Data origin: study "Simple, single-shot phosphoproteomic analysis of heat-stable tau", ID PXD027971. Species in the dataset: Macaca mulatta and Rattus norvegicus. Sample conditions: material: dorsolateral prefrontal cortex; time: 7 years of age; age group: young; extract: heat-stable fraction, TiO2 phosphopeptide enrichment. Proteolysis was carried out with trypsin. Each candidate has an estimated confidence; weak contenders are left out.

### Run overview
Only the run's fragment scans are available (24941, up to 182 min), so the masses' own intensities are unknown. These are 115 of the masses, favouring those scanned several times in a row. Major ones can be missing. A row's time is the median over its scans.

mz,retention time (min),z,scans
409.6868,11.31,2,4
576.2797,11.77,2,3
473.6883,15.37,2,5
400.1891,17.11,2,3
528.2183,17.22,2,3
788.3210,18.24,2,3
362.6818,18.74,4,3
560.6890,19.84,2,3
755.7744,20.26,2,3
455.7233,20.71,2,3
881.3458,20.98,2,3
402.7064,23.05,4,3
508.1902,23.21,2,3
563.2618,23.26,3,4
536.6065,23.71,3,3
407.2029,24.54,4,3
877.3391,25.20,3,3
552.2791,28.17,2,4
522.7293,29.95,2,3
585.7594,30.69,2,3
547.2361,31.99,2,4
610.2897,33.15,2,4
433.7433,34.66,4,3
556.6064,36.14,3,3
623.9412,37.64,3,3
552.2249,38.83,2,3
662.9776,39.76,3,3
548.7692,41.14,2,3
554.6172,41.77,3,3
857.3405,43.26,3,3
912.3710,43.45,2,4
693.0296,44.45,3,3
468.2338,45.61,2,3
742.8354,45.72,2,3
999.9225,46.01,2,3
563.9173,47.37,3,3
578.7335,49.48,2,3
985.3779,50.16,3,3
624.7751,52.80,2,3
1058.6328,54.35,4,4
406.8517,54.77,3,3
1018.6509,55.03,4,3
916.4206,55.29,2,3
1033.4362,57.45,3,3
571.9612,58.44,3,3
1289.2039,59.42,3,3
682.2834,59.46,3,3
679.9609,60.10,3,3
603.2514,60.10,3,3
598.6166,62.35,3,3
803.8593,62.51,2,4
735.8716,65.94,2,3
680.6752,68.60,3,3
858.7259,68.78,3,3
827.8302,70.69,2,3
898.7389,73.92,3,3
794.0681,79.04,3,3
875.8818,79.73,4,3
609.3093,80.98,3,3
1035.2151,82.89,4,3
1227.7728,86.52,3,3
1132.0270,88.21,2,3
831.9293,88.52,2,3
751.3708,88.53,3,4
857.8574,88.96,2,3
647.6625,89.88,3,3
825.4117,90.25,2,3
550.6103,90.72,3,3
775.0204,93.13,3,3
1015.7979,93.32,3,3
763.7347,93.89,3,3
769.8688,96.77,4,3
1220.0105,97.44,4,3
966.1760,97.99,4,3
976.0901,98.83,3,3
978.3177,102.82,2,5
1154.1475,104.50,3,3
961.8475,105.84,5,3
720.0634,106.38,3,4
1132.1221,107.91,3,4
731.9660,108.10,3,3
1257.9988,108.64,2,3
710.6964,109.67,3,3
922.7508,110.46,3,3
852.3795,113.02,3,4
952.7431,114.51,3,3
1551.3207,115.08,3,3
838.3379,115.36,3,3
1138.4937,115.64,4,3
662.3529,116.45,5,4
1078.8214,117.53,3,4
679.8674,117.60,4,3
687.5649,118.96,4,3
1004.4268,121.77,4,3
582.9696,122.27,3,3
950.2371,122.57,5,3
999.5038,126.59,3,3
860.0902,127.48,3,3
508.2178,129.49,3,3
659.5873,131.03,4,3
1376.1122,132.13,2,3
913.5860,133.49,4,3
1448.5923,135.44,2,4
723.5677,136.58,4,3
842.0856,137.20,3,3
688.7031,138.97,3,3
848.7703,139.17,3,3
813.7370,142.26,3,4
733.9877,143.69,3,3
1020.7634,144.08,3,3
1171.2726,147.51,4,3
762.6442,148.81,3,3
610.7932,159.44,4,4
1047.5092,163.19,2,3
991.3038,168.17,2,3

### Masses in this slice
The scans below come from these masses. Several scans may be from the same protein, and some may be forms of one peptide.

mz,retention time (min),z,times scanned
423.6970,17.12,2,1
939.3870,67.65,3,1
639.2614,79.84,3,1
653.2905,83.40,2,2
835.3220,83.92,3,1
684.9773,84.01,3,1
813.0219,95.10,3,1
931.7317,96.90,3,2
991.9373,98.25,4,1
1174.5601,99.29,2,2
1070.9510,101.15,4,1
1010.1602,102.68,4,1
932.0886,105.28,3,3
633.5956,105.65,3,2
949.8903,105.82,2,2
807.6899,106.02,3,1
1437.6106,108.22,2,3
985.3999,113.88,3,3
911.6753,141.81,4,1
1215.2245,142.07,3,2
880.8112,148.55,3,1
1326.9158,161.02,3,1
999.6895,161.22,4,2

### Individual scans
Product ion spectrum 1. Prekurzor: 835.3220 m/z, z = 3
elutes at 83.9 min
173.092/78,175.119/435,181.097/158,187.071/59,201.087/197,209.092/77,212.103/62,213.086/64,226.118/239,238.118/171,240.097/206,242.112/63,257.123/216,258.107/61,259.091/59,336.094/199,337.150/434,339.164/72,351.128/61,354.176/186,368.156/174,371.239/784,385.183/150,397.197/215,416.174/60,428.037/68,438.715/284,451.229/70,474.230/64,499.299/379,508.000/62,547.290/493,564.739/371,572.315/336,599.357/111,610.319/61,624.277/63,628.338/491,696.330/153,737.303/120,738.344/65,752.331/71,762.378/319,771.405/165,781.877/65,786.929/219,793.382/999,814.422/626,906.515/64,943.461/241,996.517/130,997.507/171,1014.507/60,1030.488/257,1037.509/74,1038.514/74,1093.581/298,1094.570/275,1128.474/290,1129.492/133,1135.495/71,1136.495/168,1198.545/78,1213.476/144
Candidates, best first:
#1 SADC[+57.0215]SVQTDDEDS[+79.9663]AEWEQPVR (50%)
#2 SADC[+57.0215]S[+79.9663]VQTDDEDSAEWEQPVR (20%)
#3 S[+79.9663]ADC[+57.0215]SVQTDDEDSAEWEQPVR (15%)
#4 none of these (15%)
Source protein: Bassoon presynaptic cytomatrix protein (BSN, F7G7A7)
Interpreted peaks for the first candidate:
- y_1, 175.119
- y_3, 371.239
- y_4, 499.299
- y_5, 628.338
- y_6, 814.422
- y_7, 943.461
- y_8, 1014.507
- y_10-98, 1198.545

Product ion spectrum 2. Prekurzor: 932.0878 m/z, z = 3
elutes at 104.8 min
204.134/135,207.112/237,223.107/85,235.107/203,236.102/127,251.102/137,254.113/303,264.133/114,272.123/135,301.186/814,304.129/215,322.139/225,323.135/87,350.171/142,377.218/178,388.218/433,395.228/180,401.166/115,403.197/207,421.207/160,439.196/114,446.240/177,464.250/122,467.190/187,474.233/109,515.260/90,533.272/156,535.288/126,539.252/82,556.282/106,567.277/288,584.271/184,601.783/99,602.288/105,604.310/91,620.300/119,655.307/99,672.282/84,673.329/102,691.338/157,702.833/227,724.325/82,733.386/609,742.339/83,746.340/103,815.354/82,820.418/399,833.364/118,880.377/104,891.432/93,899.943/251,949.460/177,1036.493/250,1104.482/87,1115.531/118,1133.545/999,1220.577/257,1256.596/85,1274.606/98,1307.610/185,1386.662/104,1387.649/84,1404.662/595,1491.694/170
Candidates, best first:
#1 AYSYVASSS[+79.9663]PPLSPSSPSESPTFSPGK (80%)
#2 AYSYVASS[+79.9663]SPPLSPSSPSESPTFSPGK (15%)
Source protein: Bassoon presynaptic cytomatrix protein (BSN, F7G7A7)
Interpreted peaks for the first candidate:
- y_2, 204.134
- y_3, 301.186
- y_4, 388.218
- y_5, 535.288
- y_7, 733.386
- y_8, 820.418
- y_9, 949.460
- y_10, 1036.493
- y_11, 1133.545
- y_11^2, 567.277
- y_12, 1220.577
- y_13, 1307.610
- y_14, 1404.662
- y_14^2, 702.833
- y_15, 1491.694
- y_18^2, 899.943
- b_2, 235.107
- b_3, 322.139
- b_5, 584.271
- b_6, 655.307
- b_7, 742.339
- y_11-18, 1115.531
- y_12-18^2, 601.783
- y_14-18, 1386.662
- y_18-17^2, 891.432
- b_3-18, 304.129
- b_4-18, 467.190
- b_7-18, 724.325
- a_2, 207.112
- internal YS-28, 223.107
- internal YS, 251.102
- internal SPS-18, 254.113
- internal SPS, 272.123
- internal SYV, 350.171
- internal PPLS, 395.228
- internal SPSE, 401.166
- internal SYVA, 421.207
- y_12-18^2 iso1, 602.288

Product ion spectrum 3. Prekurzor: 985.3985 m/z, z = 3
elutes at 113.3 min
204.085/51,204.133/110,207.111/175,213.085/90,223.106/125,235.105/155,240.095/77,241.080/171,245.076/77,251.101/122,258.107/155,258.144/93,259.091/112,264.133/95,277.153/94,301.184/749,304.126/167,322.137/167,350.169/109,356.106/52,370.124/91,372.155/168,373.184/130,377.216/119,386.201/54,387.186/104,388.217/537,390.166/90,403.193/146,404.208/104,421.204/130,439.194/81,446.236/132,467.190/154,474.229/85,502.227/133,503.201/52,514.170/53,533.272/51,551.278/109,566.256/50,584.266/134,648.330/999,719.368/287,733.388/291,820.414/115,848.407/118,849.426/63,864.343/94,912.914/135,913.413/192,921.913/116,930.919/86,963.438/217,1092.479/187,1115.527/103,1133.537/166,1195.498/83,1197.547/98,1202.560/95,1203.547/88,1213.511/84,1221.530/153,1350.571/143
Candidates, best first:
#1 AYSYVASSS[+79.9663]PPLS[+79.9663]PSS[+79.9663]PSESPTFSPGK (45%)
#2 AYSYVASS[+79.9663]SPPLS[+79.9663]PSS[+79.9663]PSESPTFSPGK (15%)
#3 AYSYVASSS[+79.9663]PPLS[+79.9663]PSSPS[+79.9663]ESPTFSPGK (10%)
#4 none of these (30%)
Source protein: Bassoon presynaptic cytomatrix protein (BSN, F7G7A7), if the peptide is right
Interpreted peaks for the first candidate:
- y_2, 204.133
- y_3, 301.184
- y_4, 388.217
- y_7, 733.388
- y_8, 820.414
- y_11, 1133.537
- b_2, 235.105
- b_3, 322.137
- b_5, 584.266
- y_11-18, 1115.527
- y_12-98, 1202.560
- y_18-98^2, 930.919
- b_3-18, 304.126
- b_4-18, 467.190
- b_5-18, 566.256
- b_11-98, 1092.479
- a_2, 207.111
- internal VAS, 258.144
- internal SYV, 350.169
- internal SYVA, 421.204

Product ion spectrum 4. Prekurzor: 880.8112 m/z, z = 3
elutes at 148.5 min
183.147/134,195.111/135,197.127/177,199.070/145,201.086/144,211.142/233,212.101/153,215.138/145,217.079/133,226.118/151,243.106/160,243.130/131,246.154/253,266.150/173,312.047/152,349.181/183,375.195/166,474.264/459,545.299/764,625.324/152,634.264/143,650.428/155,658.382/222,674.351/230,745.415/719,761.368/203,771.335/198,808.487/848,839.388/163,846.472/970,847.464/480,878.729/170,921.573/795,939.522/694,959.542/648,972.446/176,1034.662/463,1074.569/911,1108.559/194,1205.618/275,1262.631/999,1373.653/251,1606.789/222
Candidates, best first:
#1 TAVKPTPIILTDQGMDLTSLAVEAR (99%)
Source protein: Bassoon presynaptic cytomatrix protein (BSN, F7G7A7)
Interpreted peaks:
- y_2, 246.154
- y_3, 375.195
- y_4, 474.264
- y_5, 545.299
- y_6, 658.382
- y_7, 745.415
- y_8, 846.472
- y_9, 959.542
- y_10, 1074.569
- y_11, 1205.618
- y_12, 1262.631
- b_8, 808.487
- b_9, 921.573
- b_10, 1034.662
- y_13-17, 1373.653
- internal PI-28, 183.147
- internal LT-18, 197.127
- internal TD-18, 199.070
- internal EA, 201.086
- internal PI, 211.142
- internal LT, 215.138
- internal TD, 217.079

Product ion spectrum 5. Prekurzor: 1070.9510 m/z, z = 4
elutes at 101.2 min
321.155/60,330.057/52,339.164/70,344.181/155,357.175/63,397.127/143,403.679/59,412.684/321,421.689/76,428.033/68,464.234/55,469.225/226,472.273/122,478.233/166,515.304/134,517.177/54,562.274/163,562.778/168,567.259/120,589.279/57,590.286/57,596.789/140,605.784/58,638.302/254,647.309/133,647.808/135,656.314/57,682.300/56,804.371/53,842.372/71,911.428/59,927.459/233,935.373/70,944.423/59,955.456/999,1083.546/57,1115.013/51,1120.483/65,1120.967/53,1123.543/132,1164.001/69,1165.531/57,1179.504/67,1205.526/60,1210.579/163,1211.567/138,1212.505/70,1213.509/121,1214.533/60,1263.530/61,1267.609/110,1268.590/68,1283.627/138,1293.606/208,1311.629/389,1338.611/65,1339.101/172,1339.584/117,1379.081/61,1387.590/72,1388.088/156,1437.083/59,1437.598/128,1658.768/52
Candidates, best first:
#1 SRGEHSSTLPASTPSYTS[+79.9663]GTS[+79.9663]PTSLSSLEEDSDSS[+79.9663]PSRR (20%)
#2 SRGEHSSTLPASTPSYT[+79.9663]SGTS[+79.9663]PTSLSSLEEDSDSS[+79.9663]PSRR (10%)
#3 SRGEHSSTLPASTPSYTS[+79.9663]GTSPTSLSSLEEDSDS[+79.9663]S[+79.9663]PSRR (5%)
#4 SRGEHSSTLPASTPSYTS[+79.9663]GTSPTSLS[+79.9663]SLEEDSDSS[+79.9663]PSRR (5%)
#5 none of these (60%)
Source protein: Bassoon presynaptic cytomatrix protein (BSN, F7G7A7), if the peptide is right
Interpreted peaks for the first candidate:
- y_4, 515.304
- y_5, 682.300
- b_5, 567.259
- b_8, 842.372
- b_8^2, 421.689
- b_9, 955.456
- b_9^2, 478.233
- b_11, 1123.543
- b_11^2, 562.274
- b_12, 1210.579
- b_12^2, 605.784
- b_13, 1311.629
- b_13^2, 656.314
- b_16, 1658.768
- b_8-18^2, 412.684
- b_9-18^2, 469.225
- b_12-18^2, 596.789
- b_13-18, 1293.606
- b_13-18^2, 647.309
- b_13-17^2, 647.808
- a_9, 927.459
- a_13, 1283.627
- internal PAST, 357.175
- b_11^2 iso1, 562.778

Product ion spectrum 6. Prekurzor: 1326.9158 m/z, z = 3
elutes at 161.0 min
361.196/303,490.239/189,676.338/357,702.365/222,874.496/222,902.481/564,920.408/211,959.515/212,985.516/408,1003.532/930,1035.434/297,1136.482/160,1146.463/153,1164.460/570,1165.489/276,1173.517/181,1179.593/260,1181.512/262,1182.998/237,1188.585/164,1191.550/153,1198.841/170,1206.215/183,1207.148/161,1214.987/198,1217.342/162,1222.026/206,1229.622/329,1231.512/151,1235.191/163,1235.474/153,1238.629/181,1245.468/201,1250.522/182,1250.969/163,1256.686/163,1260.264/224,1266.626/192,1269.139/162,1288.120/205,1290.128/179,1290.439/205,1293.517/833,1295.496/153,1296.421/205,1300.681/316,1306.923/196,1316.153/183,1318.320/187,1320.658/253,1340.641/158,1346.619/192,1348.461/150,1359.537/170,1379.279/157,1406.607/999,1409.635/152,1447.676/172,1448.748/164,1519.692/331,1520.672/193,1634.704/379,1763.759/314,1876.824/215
Candidates, best first:
#1 [-17.0265]-QRPHSLSITPEAFDS[+79.9663]DEELEDILEEDEDSVEWR (90%)
Source protein: Bassoon presynaptic cytomatrix protein (BSN, F7G7A7)
Interpreted peaks:
- y_2, 361.196
- y_3, 490.239
- y_5, 676.338
- y_7, 920.408
- y_8, 1035.434
- y_10, 1293.517
- y_11, 1406.607
- y_12, 1519.692
- y_13, 1634.704
- y_14, 1763.759
- y_15, 1876.824
- b_6, 702.365
- b_8, 902.481
- b_9, 1003.532
- b_11, 1229.622
- y_9-18, 1146.463
- b_9-18, 985.516
- b_21-98^2, 1181.512

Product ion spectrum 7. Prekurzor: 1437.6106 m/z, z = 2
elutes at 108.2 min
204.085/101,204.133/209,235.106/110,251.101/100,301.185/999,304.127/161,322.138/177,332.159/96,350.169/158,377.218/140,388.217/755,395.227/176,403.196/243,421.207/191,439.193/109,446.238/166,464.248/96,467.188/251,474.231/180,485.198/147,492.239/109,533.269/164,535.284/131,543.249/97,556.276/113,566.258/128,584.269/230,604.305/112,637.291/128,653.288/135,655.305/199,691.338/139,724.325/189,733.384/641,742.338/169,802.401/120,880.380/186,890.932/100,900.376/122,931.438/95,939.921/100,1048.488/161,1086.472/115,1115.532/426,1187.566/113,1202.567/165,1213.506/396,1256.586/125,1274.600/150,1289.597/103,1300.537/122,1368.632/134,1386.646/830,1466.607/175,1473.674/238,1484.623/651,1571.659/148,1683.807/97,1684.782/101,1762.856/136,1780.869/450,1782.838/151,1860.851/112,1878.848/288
Candidates, best first:
#1 AYSYVASSS[+79.9663]PPLSPSSPSES[+79.9663]PTFSPGK (85%)
#2 AYSYVASS[+79.9663]SPPLSPSSPSES[+79.9663]PTFSPGK (10%)
Source protein: Bassoon presynaptic cytomatrix protein (BSN, F7G7A7)
Interpreted peaks for the first candidate:
- y_2, 204.133
- y_3, 301.185
- y_4, 388.217
- y_5, 535.284
- y_7, 733.384
- y_8, 900.376
- y_11, 1213.506
- y_12, 1300.537
- y_14, 1484.623
- y_15, 1571.659
- y_18, 1878.848
- y_18^2, 939.921
- b_2, 235.106
- b_3, 322.138
- b_4, 485.198
- b_5, 584.269
- b_6, 655.305
- b_7, 742.338
- y_8-98, 802.401
- y_9-98, 931.438
- y_11-98, 1115.532
- y_12-98, 1202.567
- y_13-98, 1289.597
- y_14-98, 1386.646
- y_14-18, 1466.607
- y_15-98, 1473.674
- y_17-98, 1683.807
- y_18-98, 1780.869
- y_18-98^2, 890.932
- b_3-18, 304.127
- b_4-18, 467.188
- b_5-18, 566.258
- b_6-18, 637.291
- b_7-18, 724.325
- a_5, 556.276
- internal YS, 251.101
- internal FSP, 332.159
- internal SYV, 350.169
- internal PPLS, 395.227
- internal SYVA, 421.207

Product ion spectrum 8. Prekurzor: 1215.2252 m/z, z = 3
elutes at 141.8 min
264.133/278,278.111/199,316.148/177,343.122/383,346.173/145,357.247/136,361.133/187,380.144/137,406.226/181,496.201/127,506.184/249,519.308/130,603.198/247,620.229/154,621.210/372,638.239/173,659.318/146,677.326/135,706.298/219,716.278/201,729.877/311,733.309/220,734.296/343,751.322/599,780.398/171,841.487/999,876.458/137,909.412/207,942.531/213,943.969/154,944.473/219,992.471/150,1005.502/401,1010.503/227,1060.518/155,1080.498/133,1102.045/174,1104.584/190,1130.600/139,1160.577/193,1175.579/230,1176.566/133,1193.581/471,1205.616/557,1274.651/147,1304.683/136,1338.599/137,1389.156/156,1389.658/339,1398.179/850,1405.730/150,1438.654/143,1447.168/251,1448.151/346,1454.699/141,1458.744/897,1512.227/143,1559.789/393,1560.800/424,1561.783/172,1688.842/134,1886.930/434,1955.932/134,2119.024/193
Candidates, best first:
#1 SGSEYNLPTFMSLYS[+79.9663]PTETPSGSSTTPSSGRPLK (70%)
#2 SGSEYNLPTFMS[+79.9663]LYSPTETPSGSSTTPSSGRPLK (15%)
Source protein: Bassoon presynaptic cytomatrix protein (BSN, F7G7A7)
Interpreted peaks for the first candidate:
- y_3, 357.247
- y_8, 841.487
- y_9, 942.531
- y_11, 1130.600
- y_13, 1274.651
- y_15, 1458.744
- y_15^2, 729.877
- y_16, 1559.789
- y_16^2, 780.398
- y_17, 1688.842
- y_19, 1886.930
- y_19^2, 943.969
- y_27^2, 1447.168
- b_4, 361.133
- b_6, 638.239
- b_7, 751.322
- y_21-98, 2119.024
- y_27-98^2, 1398.179
- y_27-17^2, 1438.654
- y_28-98^2, 1454.699
- b_4-18, 343.122
- b_5-18, 506.184
- b_6-18, 620.229
- b_6-17, 621.210
- b_7-18, 733.309
- b_7-17, 734.296
- internal YN, 278.111
- internal PTF, 346.173
- internal SEY, 380.144
- internal PTFMSL, 677.326
- y_19^2 iso1, 944.473
- y_16 iso1, 1560.800

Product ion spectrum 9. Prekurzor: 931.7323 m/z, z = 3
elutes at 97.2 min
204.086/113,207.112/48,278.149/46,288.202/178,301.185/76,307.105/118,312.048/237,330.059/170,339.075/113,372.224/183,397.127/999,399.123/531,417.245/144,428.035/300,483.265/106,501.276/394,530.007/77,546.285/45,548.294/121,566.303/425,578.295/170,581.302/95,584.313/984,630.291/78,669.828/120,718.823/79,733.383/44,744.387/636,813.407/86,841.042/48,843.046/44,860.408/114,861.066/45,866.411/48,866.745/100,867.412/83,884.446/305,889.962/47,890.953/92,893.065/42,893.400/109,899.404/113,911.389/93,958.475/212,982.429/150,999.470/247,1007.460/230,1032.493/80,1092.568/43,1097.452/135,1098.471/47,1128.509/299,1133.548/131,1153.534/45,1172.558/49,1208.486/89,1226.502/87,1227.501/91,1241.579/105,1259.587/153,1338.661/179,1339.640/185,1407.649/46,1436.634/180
Candidates, best first:
#1 ERSKT[+79.9663]PPSNLS[+79.9663]PIEDAS[+79.9663]PTEELR (80%)
#2 ERSKTPPS[+79.9663]NLS[+79.9663]PIEDAS[+79.9663]PTEELR (5%)
#3 ERS[+79.9663]KTPPSNLS[+79.9663]PIEDAS[+79.9663]PTEELR (5%)
Source protein: Bassoon presynaptic cytomatrix protein (BSN, F7G7A7)
Interpreted peaks for the first candidate:
- y_2, 288.202
- y_3, 417.245
- y_4, 546.285
- y_6, 744.387
- y_7, 911.389
- y_8, 982.429
- y_9, 1097.452
- y_10, 1226.502
- y_12, 1436.634
- y_12^2, 718.823
- b_4, 501.276
- y_7-98, 813.407
- y_8-98, 884.446
- y_9-98, 999.470
- y_10-98, 1128.509
- y_10-18, 1208.486
- y_11-98, 1241.579
- y_12-98, 1338.661
- y_12-98^2, 669.828
- y_18-98^2, 1007.460
- b_4-18, 483.265
- b_5-98, 584.313
- b_10-98, 1092.568
- b_10-18, 1172.558
- b_11-98, 1259.587
- b_11-98^2, 630.291
- y_10 iso1, 1227.501

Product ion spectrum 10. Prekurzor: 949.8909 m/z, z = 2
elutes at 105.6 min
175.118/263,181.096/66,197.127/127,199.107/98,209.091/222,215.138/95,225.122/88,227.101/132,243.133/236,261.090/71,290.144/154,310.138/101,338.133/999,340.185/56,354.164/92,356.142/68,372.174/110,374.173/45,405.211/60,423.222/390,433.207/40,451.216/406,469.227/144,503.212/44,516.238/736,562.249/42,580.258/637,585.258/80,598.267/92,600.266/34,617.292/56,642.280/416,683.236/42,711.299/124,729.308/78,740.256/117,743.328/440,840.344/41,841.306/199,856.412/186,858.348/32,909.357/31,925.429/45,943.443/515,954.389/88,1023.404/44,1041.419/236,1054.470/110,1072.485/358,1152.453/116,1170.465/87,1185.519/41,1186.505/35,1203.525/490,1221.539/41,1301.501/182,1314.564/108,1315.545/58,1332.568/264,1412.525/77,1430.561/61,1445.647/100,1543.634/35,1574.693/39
Candidates, best first:
#1 EPELEMESLTGS[+79.9663]PEDR (99%)
Source protein: Bassoon presynaptic cytomatrix protein (BSN, F7G7A7)
Interpreted peaks:
- y_1, 175.118
- y_2, 290.144
- y_4, 516.238
- y_5, 683.236
- y_6, 740.256
- y_7, 841.306
- y_8, 954.389
- y_9, 1041.419
- y_10, 1170.465
- y_11, 1301.501
- y_13, 1543.634
- b_2, 227.101
- b_3, 356.142
- b_4, 469.227
- b_5, 598.267
- b_6, 729.308
- b_7, 858.348
- y_5-98, 585.258
- y_6-98, 642.280
- y_7-98, 743.328
- y_8-98, 856.412
- y_9-98, 943.443
- y_9-18, 1023.404
- y_10-98, 1072.485
- y_10-18, 1152.453
- y_11-98, 1203.525
- y_12-98, 1332.568
- y_12-18, 1412.525
- y_13-98, 1445.647
- y_14-98, 1574.693
- b_2-18, 209.091
- b_3-18, 338.133
- b_4-18, 451.216
- b_5-18, 580.258
- b_6-18, 711.299
- b_7-18, 840.344
- a_2, 199.107
- internal LT-18, 197.127
- internal LT, 215.138
- internal EL-18, 225.122
- internal EL, 243.133
- internal EM, 261.090
- internal PEL, 340.185
- internal ELE-18, 354.164
- internal ELE, 372.174
- internal LEM, 374.173
- internal ELEM, 503.212
- internal PELEM, 600.266

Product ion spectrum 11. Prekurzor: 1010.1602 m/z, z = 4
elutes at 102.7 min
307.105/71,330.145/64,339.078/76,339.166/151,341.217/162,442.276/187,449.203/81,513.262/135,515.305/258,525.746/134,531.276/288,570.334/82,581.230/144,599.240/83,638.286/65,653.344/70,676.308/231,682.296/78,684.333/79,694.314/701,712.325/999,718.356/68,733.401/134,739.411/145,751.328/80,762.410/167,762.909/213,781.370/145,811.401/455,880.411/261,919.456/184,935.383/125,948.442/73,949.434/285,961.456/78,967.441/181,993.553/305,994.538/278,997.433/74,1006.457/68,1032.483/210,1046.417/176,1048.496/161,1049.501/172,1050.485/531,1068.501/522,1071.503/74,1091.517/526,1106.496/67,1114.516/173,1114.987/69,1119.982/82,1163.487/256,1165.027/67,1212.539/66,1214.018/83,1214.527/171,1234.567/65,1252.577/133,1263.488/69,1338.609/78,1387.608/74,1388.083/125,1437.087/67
Candidates, best first:
#1 GEHSSTLPASTPSYTSGTSPT[+79.9663]SLSSLEEDSDS[+79.9663]S[+79.9663]PSRR (15%)
#2 GEHSSTLPASTPSYTSGTS[+79.9663]PTSLSSLEEDSDS[+79.9663]S[+79.9663]PSRR (10%)
#3 GEHSSTLPASTPSYTSGTSPT[+79.9663]SLS[+79.9663]SLEEDSDSS[+79.9663]PSRR (5%)
#4 GEHSSTLPASTPSYTSGTS[+79.9663]PTSLS[+79.9663]SLEEDSDSS[+79.9663]PSRR (5%)
#5 none of these (65%)
Source protein: Bassoon presynaptic cytomatrix protein (BSN, F7G7A7), if the peptide is right
Interpreted peaks for the first candidate:
- y_4, 515.305
- y_5, 682.296
- b_6, 599.240
- b_7, 712.325
- b_9, 880.411
- b_10, 967.441
- b_11, 1068.501
- b_13, 1252.577
- y_6-98, 751.328
- y_18-98^2, 1046.417
- b_6-18, 581.230
- b_7-18, 694.314
- b_10-18, 949.434
- b_11-18, 1050.485
- b_11-18^2, 525.746
- b_13-18, 1234.567
- b_28-98^2, 1387.608
- a_7, 684.333
- internal TPSY, 449.203

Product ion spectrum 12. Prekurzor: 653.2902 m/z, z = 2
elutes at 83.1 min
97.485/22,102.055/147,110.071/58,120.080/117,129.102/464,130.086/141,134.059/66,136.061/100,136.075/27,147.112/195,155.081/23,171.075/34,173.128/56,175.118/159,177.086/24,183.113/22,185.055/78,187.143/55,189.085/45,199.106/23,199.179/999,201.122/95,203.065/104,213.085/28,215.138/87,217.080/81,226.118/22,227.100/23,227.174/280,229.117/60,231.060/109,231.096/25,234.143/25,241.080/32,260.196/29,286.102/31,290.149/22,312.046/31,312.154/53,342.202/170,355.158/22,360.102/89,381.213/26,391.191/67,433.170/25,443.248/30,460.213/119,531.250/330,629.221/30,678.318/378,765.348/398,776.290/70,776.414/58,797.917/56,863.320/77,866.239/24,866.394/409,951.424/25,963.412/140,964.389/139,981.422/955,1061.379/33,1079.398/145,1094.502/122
Candidates, best first:
#1 LLDTSFAS[+79.9663]SER (95%)
Source protein: Bassoon presynaptic cytomatrix protein (BSN, F7G7A7)
Interpreted peaks:
- y_1, 175.118
- y_3, 391.191
- y_5, 629.221
- y_6, 776.290
- y_7, 863.320
- y_8, 964.389
- y_9, 1079.398
- b_2, 227.174
- b_3, 342.202
- b_4, 443.248
- y_4-98, 460.213
- y_5-98, 531.250
- y_6-98, 678.318
- y_7-98, 765.348
- y_8-98, 866.394
- y_9-98, 981.422
- y_9-18, 1061.379
- y_10-98, 1094.502
- a_2, 199.179
- internal TS-18, 171.075
- internal TS, 189.085
- internal LD-28, 201.122
- internal DT, 217.080
- internal LD, 229.117
- immonium E, 102.055
- immonium F, 120.080

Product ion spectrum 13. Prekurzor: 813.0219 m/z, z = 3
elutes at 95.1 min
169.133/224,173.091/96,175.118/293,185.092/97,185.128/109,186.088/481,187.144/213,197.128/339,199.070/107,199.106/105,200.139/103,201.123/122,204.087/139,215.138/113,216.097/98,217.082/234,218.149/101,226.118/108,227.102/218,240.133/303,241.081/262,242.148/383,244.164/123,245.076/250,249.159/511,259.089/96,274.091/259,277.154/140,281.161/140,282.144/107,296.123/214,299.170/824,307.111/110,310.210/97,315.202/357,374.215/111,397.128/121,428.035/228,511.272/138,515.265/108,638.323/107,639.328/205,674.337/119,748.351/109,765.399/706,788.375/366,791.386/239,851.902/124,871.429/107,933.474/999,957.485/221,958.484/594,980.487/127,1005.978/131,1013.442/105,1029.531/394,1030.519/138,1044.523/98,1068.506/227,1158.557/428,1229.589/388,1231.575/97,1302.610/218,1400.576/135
Candidates, best first:
#1 LYSSM[+15.9949]S[+79.9663]DTNLAEAGLNYHAQR (40%)
#2 LYSS[+79.9663]M[+15.9949]SDTNLAEAGLNYHAQR (25%)
#3 LYS[+79.9663]SM[+15.9949]SDTNLAEAGLNYHAQR (15%)
#4 LYSSM[+15.9949]SDT[+79.9663]NLAEAGLNYHAQR (15%)
Source protein: Bassoon presynaptic cytomatrix protein (BSN, F7G7A7)
Interpreted peaks for the first candidate:
- y_1, 175.118
- y_3, 374.215
- y_4, 511.272
- y_5, 674.337
- y_6, 788.375
- y_8, 958.484
- y_9, 1029.531
- y_9^2, 515.265
- y_10, 1158.557
- y_11, 1229.589
- b_2, 277.154
- y_16-98^2, 871.429
- a_2, 249.159
- internal AGL, 242.148
- internal NLA, 299.170

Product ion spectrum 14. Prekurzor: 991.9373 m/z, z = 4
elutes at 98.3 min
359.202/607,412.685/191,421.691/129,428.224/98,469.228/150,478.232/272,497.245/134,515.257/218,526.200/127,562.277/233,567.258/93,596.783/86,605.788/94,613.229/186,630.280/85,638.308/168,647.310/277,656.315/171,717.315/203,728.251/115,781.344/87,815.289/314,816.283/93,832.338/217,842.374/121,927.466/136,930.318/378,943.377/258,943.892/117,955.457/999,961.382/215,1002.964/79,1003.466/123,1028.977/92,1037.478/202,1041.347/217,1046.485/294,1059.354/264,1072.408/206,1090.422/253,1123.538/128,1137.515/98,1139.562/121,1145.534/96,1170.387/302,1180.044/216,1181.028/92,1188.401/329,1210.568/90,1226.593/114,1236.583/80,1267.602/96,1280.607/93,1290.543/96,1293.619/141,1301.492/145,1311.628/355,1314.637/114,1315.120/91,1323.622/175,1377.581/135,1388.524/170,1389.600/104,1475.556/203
Candidates, best first:
#1 SRGEHSSTLPASTPSYTSGTSPTSLSSLEEDSDSS[+79.9663]PSR (95%)
Source protein: Bassoon presynaptic cytomatrix protein (BSN, F7G7A7)
Interpreted peaks:
- y_3, 359.202
- y_4, 526.200
- y_5, 613.229
- y_6, 728.251
- y_7, 815.289
- y_8, 930.318
- y_9, 1059.354
- y_10, 1188.401
- y_11, 1301.492
- y_12, 1388.524
- y_13, 1475.556
- b_5, 567.258
- b_8, 842.374
- b_8^2, 421.691
- b_9, 955.457
- b_9^2, 478.232
- b_11, 1123.538
- b_11^2, 562.277
- b_12, 1210.568
- b_12^2, 605.788
- b_13, 1311.628
- b_13^2, 656.315
- b_20^2, 1002.964
- b_21^2, 1046.485
- b_23^2, 1145.534
- y_4-98, 428.224
- y_5-98, 515.257
- y_6-98, 630.280
- y_7-98, 717.315
- y_8-98, 832.338
- y_9-98, 961.382
- y_9-18, 1041.347
- y_10-98, 1090.422
- y_10-18, 1170.387
- y_12-98, 1290.543
- y_13-98, 1377.581
- b_8-18^2, 412.685
- b_9-18^2, 469.228
- b_12-18^2, 596.783
- b_13-18, 1293.619
- b_13-18^2, 647.310
- b_21-18^2, 1037.478
- b_24-18^2, 1180.044
- b_25-18^2, 1236.583
- b_26-17^2, 1280.607
- b_27-18^2, 1323.622
- a_9, 927.466
- b_20^2 iso1, 1003.466

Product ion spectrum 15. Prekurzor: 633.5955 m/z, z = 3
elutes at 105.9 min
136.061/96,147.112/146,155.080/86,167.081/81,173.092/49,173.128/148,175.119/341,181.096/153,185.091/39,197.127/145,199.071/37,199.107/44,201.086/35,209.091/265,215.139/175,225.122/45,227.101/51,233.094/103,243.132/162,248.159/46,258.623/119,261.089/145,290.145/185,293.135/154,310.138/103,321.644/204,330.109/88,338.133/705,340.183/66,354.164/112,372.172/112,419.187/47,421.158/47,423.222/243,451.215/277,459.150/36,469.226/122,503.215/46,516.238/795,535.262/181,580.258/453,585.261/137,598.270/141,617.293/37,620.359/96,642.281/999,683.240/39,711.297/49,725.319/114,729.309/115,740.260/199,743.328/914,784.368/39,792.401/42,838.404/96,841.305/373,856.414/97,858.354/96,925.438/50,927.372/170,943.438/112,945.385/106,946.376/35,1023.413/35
Same neutral mass as scan 10, in a different charge state and at about the same time. Shared peaks include scan 10's b_6, b_7, y_1, y_2, y_4, y_5, y_6 and y_7.
Candidates, best first:
#1 EPELEMESLTGS[+79.9663]PEDR (99%)
Source protein: Bassoon presynaptic cytomatrix protein (BSN, F7G7A7)
Interpreted peaks:
- y_1, 175.119
- y_2, 290.145
- y_3, 419.187
- y_4, 516.238
- y_4^2, 258.623
- y_5, 683.240
- y_6, 740.260
- y_7, 841.305
- y_7^2, 421.158
- b_2, 227.101
- b_4, 469.226
- b_5, 598.270
- b_6, 729.309
- b_7, 858.354
- b_8, 945.385
- y_5-98, 585.261
- y_5-98^2, 293.135
- y_6-98, 642.281
- y_6-98^2, 321.644
- y_7-98, 743.328
- y_7-98^2, 372.172
- y_8-98, 856.414
- y_9-98, 943.438
- y_9-18, 1023.413
- b_2-18, 209.091
- b_3-18, 338.133
- b_4-18, 451.215
- b_5-18, 580.258
- b_6-18, 711.297
- b_8-18, 927.372
- a_2, 199.107
- internal LT-18, 197.127
- internal LT, 215.139
- internal EL-18, 225.122
- internal EM-28, 233.094
- internal EL, 243.132
- internal EM, 261.089
- internal PEL, 340.183
- internal ELEM, 503.215

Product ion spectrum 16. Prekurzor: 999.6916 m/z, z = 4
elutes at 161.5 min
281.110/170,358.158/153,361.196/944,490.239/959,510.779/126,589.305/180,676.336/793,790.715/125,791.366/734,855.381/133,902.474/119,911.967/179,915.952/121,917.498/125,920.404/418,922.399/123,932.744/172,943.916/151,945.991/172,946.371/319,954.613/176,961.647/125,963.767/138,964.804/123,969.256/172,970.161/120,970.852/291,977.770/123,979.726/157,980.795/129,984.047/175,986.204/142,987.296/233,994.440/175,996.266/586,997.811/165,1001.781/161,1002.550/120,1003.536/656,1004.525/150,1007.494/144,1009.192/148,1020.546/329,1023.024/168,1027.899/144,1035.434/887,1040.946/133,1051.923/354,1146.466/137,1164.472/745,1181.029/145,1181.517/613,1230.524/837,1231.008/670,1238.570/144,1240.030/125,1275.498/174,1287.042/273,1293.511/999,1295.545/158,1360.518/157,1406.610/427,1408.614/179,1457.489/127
Against scan 6, this peptide measures about 17.01 Da heavier. Shared peaks include scan 6's y_2, y_3, y_5, y_7, y_8, y_10 and y_11. Moved by the same mass: that scan's b_9 to 1020.546.
Candidates, best first:
#1 QRPHSLSITPEAFDS[+79.9663]DEELEDILEEDEDSVEWR (85%)
#2 none of these (15%)
Source protein: Bassoon presynaptic cytomatrix protein (BSN, F7G7A7)
Interpreted peaks:
- y_2, 361.196
- y_3, 490.239
- y_4, 589.305
- y_5, 676.336
- y_6, 791.366
- y_7, 920.404
- y_8, 1035.434
- y_9, 1164.472
- y_10, 1293.511
- y_11, 1406.610
- b_9, 1020.546
- b_9^2, 510.779
- b_20^2, 1181.517
- b_22^2, 1295.545
- y_9-18, 1146.466
- y_10-18, 1275.498
- y_16-18^2, 994.440
- b_8-17, 902.474
- b_9-18, 1002.550
- b_9-17, 1003.536
- b_16-18^2, 922.399
- b_18-17^2, 1051.923
- b_21-17^2, 1230.524
- b_22-17^2, 1287.042
- internal LED, 358.158

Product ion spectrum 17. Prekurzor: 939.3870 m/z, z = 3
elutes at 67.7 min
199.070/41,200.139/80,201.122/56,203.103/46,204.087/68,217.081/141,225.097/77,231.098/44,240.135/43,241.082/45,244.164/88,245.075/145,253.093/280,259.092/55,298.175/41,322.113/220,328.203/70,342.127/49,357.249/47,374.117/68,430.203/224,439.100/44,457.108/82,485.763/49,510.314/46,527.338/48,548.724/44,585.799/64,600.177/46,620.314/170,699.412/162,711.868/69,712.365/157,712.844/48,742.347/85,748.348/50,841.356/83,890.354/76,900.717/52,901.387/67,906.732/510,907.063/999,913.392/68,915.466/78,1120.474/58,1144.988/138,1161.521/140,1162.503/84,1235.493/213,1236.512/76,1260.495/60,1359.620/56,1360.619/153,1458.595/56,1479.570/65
Candidates, best first:
#1 RSADC[+57.0215]SVQTDDEDS[+79.9663]AEWEQPVRR (90%)
Source protein: Bassoon presynaptic cytomatrix protein (BSN, F7G7A7)
Interpreted peaks:
- y_4, 527.338
- y_5^2, 328.203
- y_7^2, 485.763
- y_9^2, 585.799
- b_4, 430.203
- b_10, 1120.474
- b_11, 1235.493
- b_13, 1479.570
- y_4-17, 510.314
- y_10-98^2, 620.314
- y_12-98^2, 742.347
- y_19-98^2, 1144.988
- precursor-98^3, 906.732
- precursor-98^3 iso1, 907.063

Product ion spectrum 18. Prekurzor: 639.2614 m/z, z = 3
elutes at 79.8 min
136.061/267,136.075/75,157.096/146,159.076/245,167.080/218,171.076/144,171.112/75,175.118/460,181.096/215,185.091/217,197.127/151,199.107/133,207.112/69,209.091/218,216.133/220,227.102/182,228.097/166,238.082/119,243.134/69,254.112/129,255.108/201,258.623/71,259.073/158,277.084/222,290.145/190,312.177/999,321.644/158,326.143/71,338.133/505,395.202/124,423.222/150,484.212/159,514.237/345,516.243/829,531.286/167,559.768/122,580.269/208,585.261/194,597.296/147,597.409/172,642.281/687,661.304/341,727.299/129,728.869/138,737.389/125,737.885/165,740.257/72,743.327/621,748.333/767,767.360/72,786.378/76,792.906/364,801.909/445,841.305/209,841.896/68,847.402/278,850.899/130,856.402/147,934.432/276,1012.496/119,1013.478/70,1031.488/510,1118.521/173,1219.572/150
Candidates, best first:
#1 EPELEM[+15.9949]ESLTGS[+79.9663]PEDR selected as M+1 (99%)
Source protein: Bassoon presynaptic cytomatrix protein (BSN, F7G7A7)
Interpreted peaks:
- y_1, 175.118
- y_2, 290.145
- y_4, 516.243
- y_4^2, 258.623
- y_6, 740.257
- y_7, 841.305
- b_2, 227.102
- y_5-98, 585.261
- y_6-98, 642.281
- y_6-98^2, 321.644
- y_7-98, 743.327
- b_2-18, 209.091
- b_3-18, 338.133
- b_6-18, 727.299
- a_2, 199.107

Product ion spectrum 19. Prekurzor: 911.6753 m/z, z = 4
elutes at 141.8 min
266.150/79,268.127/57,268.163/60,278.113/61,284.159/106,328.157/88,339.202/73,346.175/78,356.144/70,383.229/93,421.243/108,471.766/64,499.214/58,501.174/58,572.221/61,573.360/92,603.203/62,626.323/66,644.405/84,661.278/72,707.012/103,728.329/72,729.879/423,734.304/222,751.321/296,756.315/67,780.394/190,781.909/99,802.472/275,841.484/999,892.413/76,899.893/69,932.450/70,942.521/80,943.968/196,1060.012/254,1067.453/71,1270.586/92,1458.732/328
Candidates, best first:
#1 SGSEYNLPTFMSLYS[+79.9663]PTETPSGSSTTPSSGRPLK (55%)
#2 none of these (45%)
Source protein: Bassoon presynaptic cytomatrix protein (BSN, F7G7A7), if the peptide is right
Interpreted peaks:
- y_8, 841.484
- y_8^2, 421.243
- y_9, 942.521
- y_9^2, 471.766
- y_15, 1458.732
- y_15^2, 729.879
- y_16^2, 780.394
- y_19^2, 943.968
- b_7, 751.321
- y_21-98^2, 1060.012
- b_7-17, 734.304
- internal YN, 278.113
- internal PTF, 346.175

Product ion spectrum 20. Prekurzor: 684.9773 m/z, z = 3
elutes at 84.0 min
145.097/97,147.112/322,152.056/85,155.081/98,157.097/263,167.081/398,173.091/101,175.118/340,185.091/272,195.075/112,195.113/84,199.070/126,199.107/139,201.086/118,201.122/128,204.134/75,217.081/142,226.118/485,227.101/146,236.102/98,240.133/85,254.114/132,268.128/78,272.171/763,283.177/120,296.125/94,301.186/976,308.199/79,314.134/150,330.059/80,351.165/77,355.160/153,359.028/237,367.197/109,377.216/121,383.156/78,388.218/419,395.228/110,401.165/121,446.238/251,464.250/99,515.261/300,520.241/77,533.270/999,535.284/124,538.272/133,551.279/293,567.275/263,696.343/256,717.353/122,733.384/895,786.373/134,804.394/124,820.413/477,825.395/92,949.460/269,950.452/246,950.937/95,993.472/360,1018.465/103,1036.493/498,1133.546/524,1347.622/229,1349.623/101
Candidates, best first:
#1 SS[+79.9663]PPLSPSSPSESPTFSPGK (45%)
#2 SSPPLS[+79.9663]PSSPSESPTFSPGK (25%)
#3 S[+79.9663]SPPLSPSSPSESPTFSPGK (15%)
#4 SSPPLSPSS[+79.9663]PSESPTFSPGK (10%)
Source protein: Bassoon presynaptic cytomatrix protein (BSN, F7G7A7)
Interpreted peaks for the first candidate:
- y_1, 147.112
- y_2, 204.134
- y_3, 301.186
- y_4, 388.218
- y_5, 535.284
- y_7, 733.384
- y_7^2, 367.197
- y_8, 820.413
- y_9, 949.460
- y_10, 1036.493
- y_11, 1133.546
- y_11^2, 567.275
- y_3-18, 283.177
- b_3-98, 254.114
- b_4-98, 351.165
- b_5-98, 464.250
- b_6-98, 551.279
- internal PSE-18, 296.125
- internal PSE, 314.134
- internal PPLS, 395.228
- internal SPSE, 401.165

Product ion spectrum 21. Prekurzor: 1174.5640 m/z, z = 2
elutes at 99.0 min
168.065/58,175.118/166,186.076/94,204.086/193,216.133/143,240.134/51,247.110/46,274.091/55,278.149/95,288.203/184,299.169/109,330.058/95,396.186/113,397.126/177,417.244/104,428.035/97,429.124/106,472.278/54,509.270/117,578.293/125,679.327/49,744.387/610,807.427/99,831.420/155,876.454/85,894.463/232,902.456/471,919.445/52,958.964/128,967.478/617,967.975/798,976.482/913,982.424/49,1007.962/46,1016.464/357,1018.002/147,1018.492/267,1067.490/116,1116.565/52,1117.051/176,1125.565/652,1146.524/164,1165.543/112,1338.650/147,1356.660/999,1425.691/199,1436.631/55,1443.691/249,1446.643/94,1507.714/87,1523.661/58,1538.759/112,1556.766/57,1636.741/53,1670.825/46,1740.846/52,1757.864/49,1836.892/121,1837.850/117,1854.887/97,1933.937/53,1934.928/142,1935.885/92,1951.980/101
Candidates, best first:
#1 SKT[+79.9663]PPSNLSPIEDASPTEELR (30%)
#2 SKTPPS[+79.9663]NLSPIEDASPTEELR (30%)
#3 SKTPPSNLS[+79.9663]PIEDASPTEELR (25%)
Source protein: Bassoon presynaptic cytomatrix protein (BSN, F7G7A7)
Interpreted peaks for the first candidate:
- y_1, 175.118
- y_2, 288.203
- y_3, 417.244
- y_6, 744.387
- y_7, 831.420
- y_8, 902.456
- y_10, 1146.524
- y_12, 1356.660
- y_13, 1443.691
- y_14, 1556.766
- y_15, 1670.825
- y_16, 1757.864
- y_17, 1854.887
- y_18^2, 976.482
- b_2, 216.133
- b_13, 1446.643
- y_12-18, 1338.650
- y_13-18, 1425.691
- y_14-18, 1538.759
- y_17-18, 1836.892
- y_17-17^2, 919.445
- y_18-18, 1933.937
- y_18-17, 1934.928
- y_18-18^2, 967.478
- y_18-17^2, 967.975
- y_19-98^2, 1018.002
- b_3-98, 299.169
- b_8-98, 807.427
- b_9-98, 894.463
- precursor-98^2, 1125.565
- precursor-18^2, 1165.543
- internal PPSN, 396.186
- internal PPSNL, 509.270

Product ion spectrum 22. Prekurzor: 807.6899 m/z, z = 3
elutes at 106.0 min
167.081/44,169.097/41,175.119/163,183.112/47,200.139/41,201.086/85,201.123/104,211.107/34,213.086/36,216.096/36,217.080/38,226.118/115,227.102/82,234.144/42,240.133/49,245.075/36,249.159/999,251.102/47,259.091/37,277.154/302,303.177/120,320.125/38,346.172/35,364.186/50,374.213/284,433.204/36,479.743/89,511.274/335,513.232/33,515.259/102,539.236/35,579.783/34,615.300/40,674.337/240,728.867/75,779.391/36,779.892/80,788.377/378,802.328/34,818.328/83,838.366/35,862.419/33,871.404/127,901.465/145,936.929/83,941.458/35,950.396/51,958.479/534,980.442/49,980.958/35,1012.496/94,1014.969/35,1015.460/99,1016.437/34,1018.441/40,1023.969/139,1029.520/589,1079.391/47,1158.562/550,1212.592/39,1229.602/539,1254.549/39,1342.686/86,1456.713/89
Candidates, best first:
#1 LYSSMS[+79.9663]DTNLAEAGLNYHAQR (98%)
Source protein: Bassoon presynaptic cytomatrix protein (BSN, F7G7A7)
Interpreted peaks:
- y_1, 175.119
- y_2, 303.177
- y_3, 374.213
- y_4, 511.274
- y_5, 674.337
- y_6, 788.377
- y_7, 901.465
- y_8, 958.479
- y_8^2, 479.743
- y_9, 1029.520
- y_9^2, 515.259
- y_10, 1158.562
- y_10^2, 579.783
- y_11, 1229.602
- y_11^2, 615.300
- y_12, 1342.686
- y_13, 1456.713
- y_13^2, 728.867
- y_14^2, 779.391
- b_2, 277.154
- b_3, 364.186
- y_8-17, 941.458
- y_9-17, 1012.496
- y_16-98^2, 871.404
- y_17-98^2, 936.929
- y_18-98^2, 980.442
- y_19-98^2, 1023.969
- b_3-18, 346.172
- b_4-18, 433.204
- a_2, 249.159
- internal AE, 201.086
- internal TN, 216.096
- internal DT, 217.080
- internal YS, 251.102

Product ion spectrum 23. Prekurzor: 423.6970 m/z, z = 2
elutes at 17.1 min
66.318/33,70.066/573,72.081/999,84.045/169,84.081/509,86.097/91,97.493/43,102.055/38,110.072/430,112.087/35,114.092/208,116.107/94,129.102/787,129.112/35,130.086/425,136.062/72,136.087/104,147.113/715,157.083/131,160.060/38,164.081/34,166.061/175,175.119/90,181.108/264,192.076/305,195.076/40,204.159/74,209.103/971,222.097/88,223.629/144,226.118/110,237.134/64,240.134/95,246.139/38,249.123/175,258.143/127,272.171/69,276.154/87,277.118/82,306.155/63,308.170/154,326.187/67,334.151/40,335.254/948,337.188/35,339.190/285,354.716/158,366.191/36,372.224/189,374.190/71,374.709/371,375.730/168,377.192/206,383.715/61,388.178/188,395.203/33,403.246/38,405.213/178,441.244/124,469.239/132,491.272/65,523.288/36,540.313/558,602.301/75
Candidates, best first:
#1 AHVS[+79.9663]PQK (99%)
Source protein: Bassoon presynaptic cytomatrix protein (BSN, F7G7A7)
Interpreted peaks:
- y_1, 147.113
- y_3, 372.224
- y_6^2, 388.178
- b_2, 209.103
- b_3, 308.170
- y_1-18, 129.102
- y_1-17, 130.086
- y_2-17, 258.143
- y_4-98, 441.244
- y_5-98, 540.313
- y_6-98^2, 339.190
- b_4-98, 377.192
- b_6-98, 602.301
- a_2, 181.108
- precursor-98^2, 374.709
- internal PQ, 226.118
- internal HV, 237.134
- immonium P, 70.066
- immonium V, 72.081
- immonium Q-17, 84.045
- immonium K-17, 84.081
- immonium H, 110.072

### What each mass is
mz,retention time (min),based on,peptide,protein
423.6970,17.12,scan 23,AHVS[+79.9663]PQK,BSN
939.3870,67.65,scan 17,RSADC[+57.0215]SVQTDDEDS[+79.9663]AEWEQPVRR,BSN
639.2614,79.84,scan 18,EPELEM[+15.9949]ESLTGS[+79.9663]PEDR selected as M+1,BSN
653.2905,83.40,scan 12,LLDTSFAS[+79.9663]SER,BSN
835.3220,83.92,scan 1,SADC[+57.0215]SVQTDDEDS[+79.9663]AEWEQPVR (site uncertain),BSN
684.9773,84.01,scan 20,SS[+79.9663]PPLSPSSPSESPTFSPGK (site uncertain),BSN
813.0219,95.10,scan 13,LYSSM[+15.9949]S[+79.9663]DTNLAEAGLNYHAQR (site uncertain),BSN
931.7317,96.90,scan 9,ERSKT[+79.9663]PPSNLS[+79.9663]PIEDAS[+79.9663]PTEELR (site uncertain),BSN
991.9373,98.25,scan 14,SRGEHSSTLPASTPSYTSGTSPTSLSSLEEDSDSS[+79.9663]PSR,BSN
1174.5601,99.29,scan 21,SKT[+79.9663]PPSNLSPIEDASPTEELR (site uncertain),BSN
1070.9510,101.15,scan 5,SRGEHSSTLPASTPSYTS[+79.9663]GTS[+79.9663]PTSLSSLEEDSDSS[+79.9663]PSRR (only a guess),"BSN, if the peptide is right"
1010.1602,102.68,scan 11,GEHSSTLPASTPSYTSGTSPT[+79.9663]SLSSLEEDSDS[+79.9663]S[+79.9663]PSRR (only a guess),"BSN, if the peptide is right"
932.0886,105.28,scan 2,AYSYVASSS[+79.9663]PPLSPSSPSESPTFSPGK (site uncertain),BSN
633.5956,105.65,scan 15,EPELEMESLTGS[+79.9663]PEDR,BSN
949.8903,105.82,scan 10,EPELEMESLTGS[+79.9663]PEDR,BSN
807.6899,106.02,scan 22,LYSSMS[+79.9663]DTNLAEAGLNYHAQR,BSN
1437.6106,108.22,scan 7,AYSYVASSS[+79.9663]PPLSPSSPSES[+79.9663]PTFSPGK (site uncertain),BSN
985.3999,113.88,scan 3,AYSYVASSS[+79.9663]PPLS[+79.9663]PSS[+79.9663]PSESPTFSPGK (only a guess),"BSN, if the peptide is right"
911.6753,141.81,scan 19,SGSEYNLPTFMSLYS[+79.9663]PTETPSGSSTTPSSGRPLK (uncertain),"BSN, if the peptide is right"
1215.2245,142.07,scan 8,SGSEYNLPTFMSLYS[+79.9663]PTETPSGSSTTPSSGRPLK (site uncertain),BSN
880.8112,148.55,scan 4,TAVKPTPIILTDQGMDLTSLAVEAR,BSN
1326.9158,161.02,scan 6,[-17.0265]-QRPHSLSITPEAFDS[+79.9663]DEELEDILEEDEDSVEWR,BSN
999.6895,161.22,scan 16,QRPHSLSITPEAFDS[+79.9663]DEELEDILEEDEDSVEWR,BSN

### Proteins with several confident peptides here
- Scans 1, 2, 4, 6, 7, 8, 9, 10, 12, 13, 14, 15, 16, 17, 18, 20, 21, 22 and 23: 14 peptides of Bassoon presynaptic cytomatrix protein (BSN, F7G7A7). These scans cover residues 539-571, 739-792, 868-890, 929-962, 1249-1275, 1450-1474, 1762-1782, 2388-2410, 2588-2598 and 2602-2608 of its 3722 residues. Scans 3, 5, 11 and 19 may belong here too.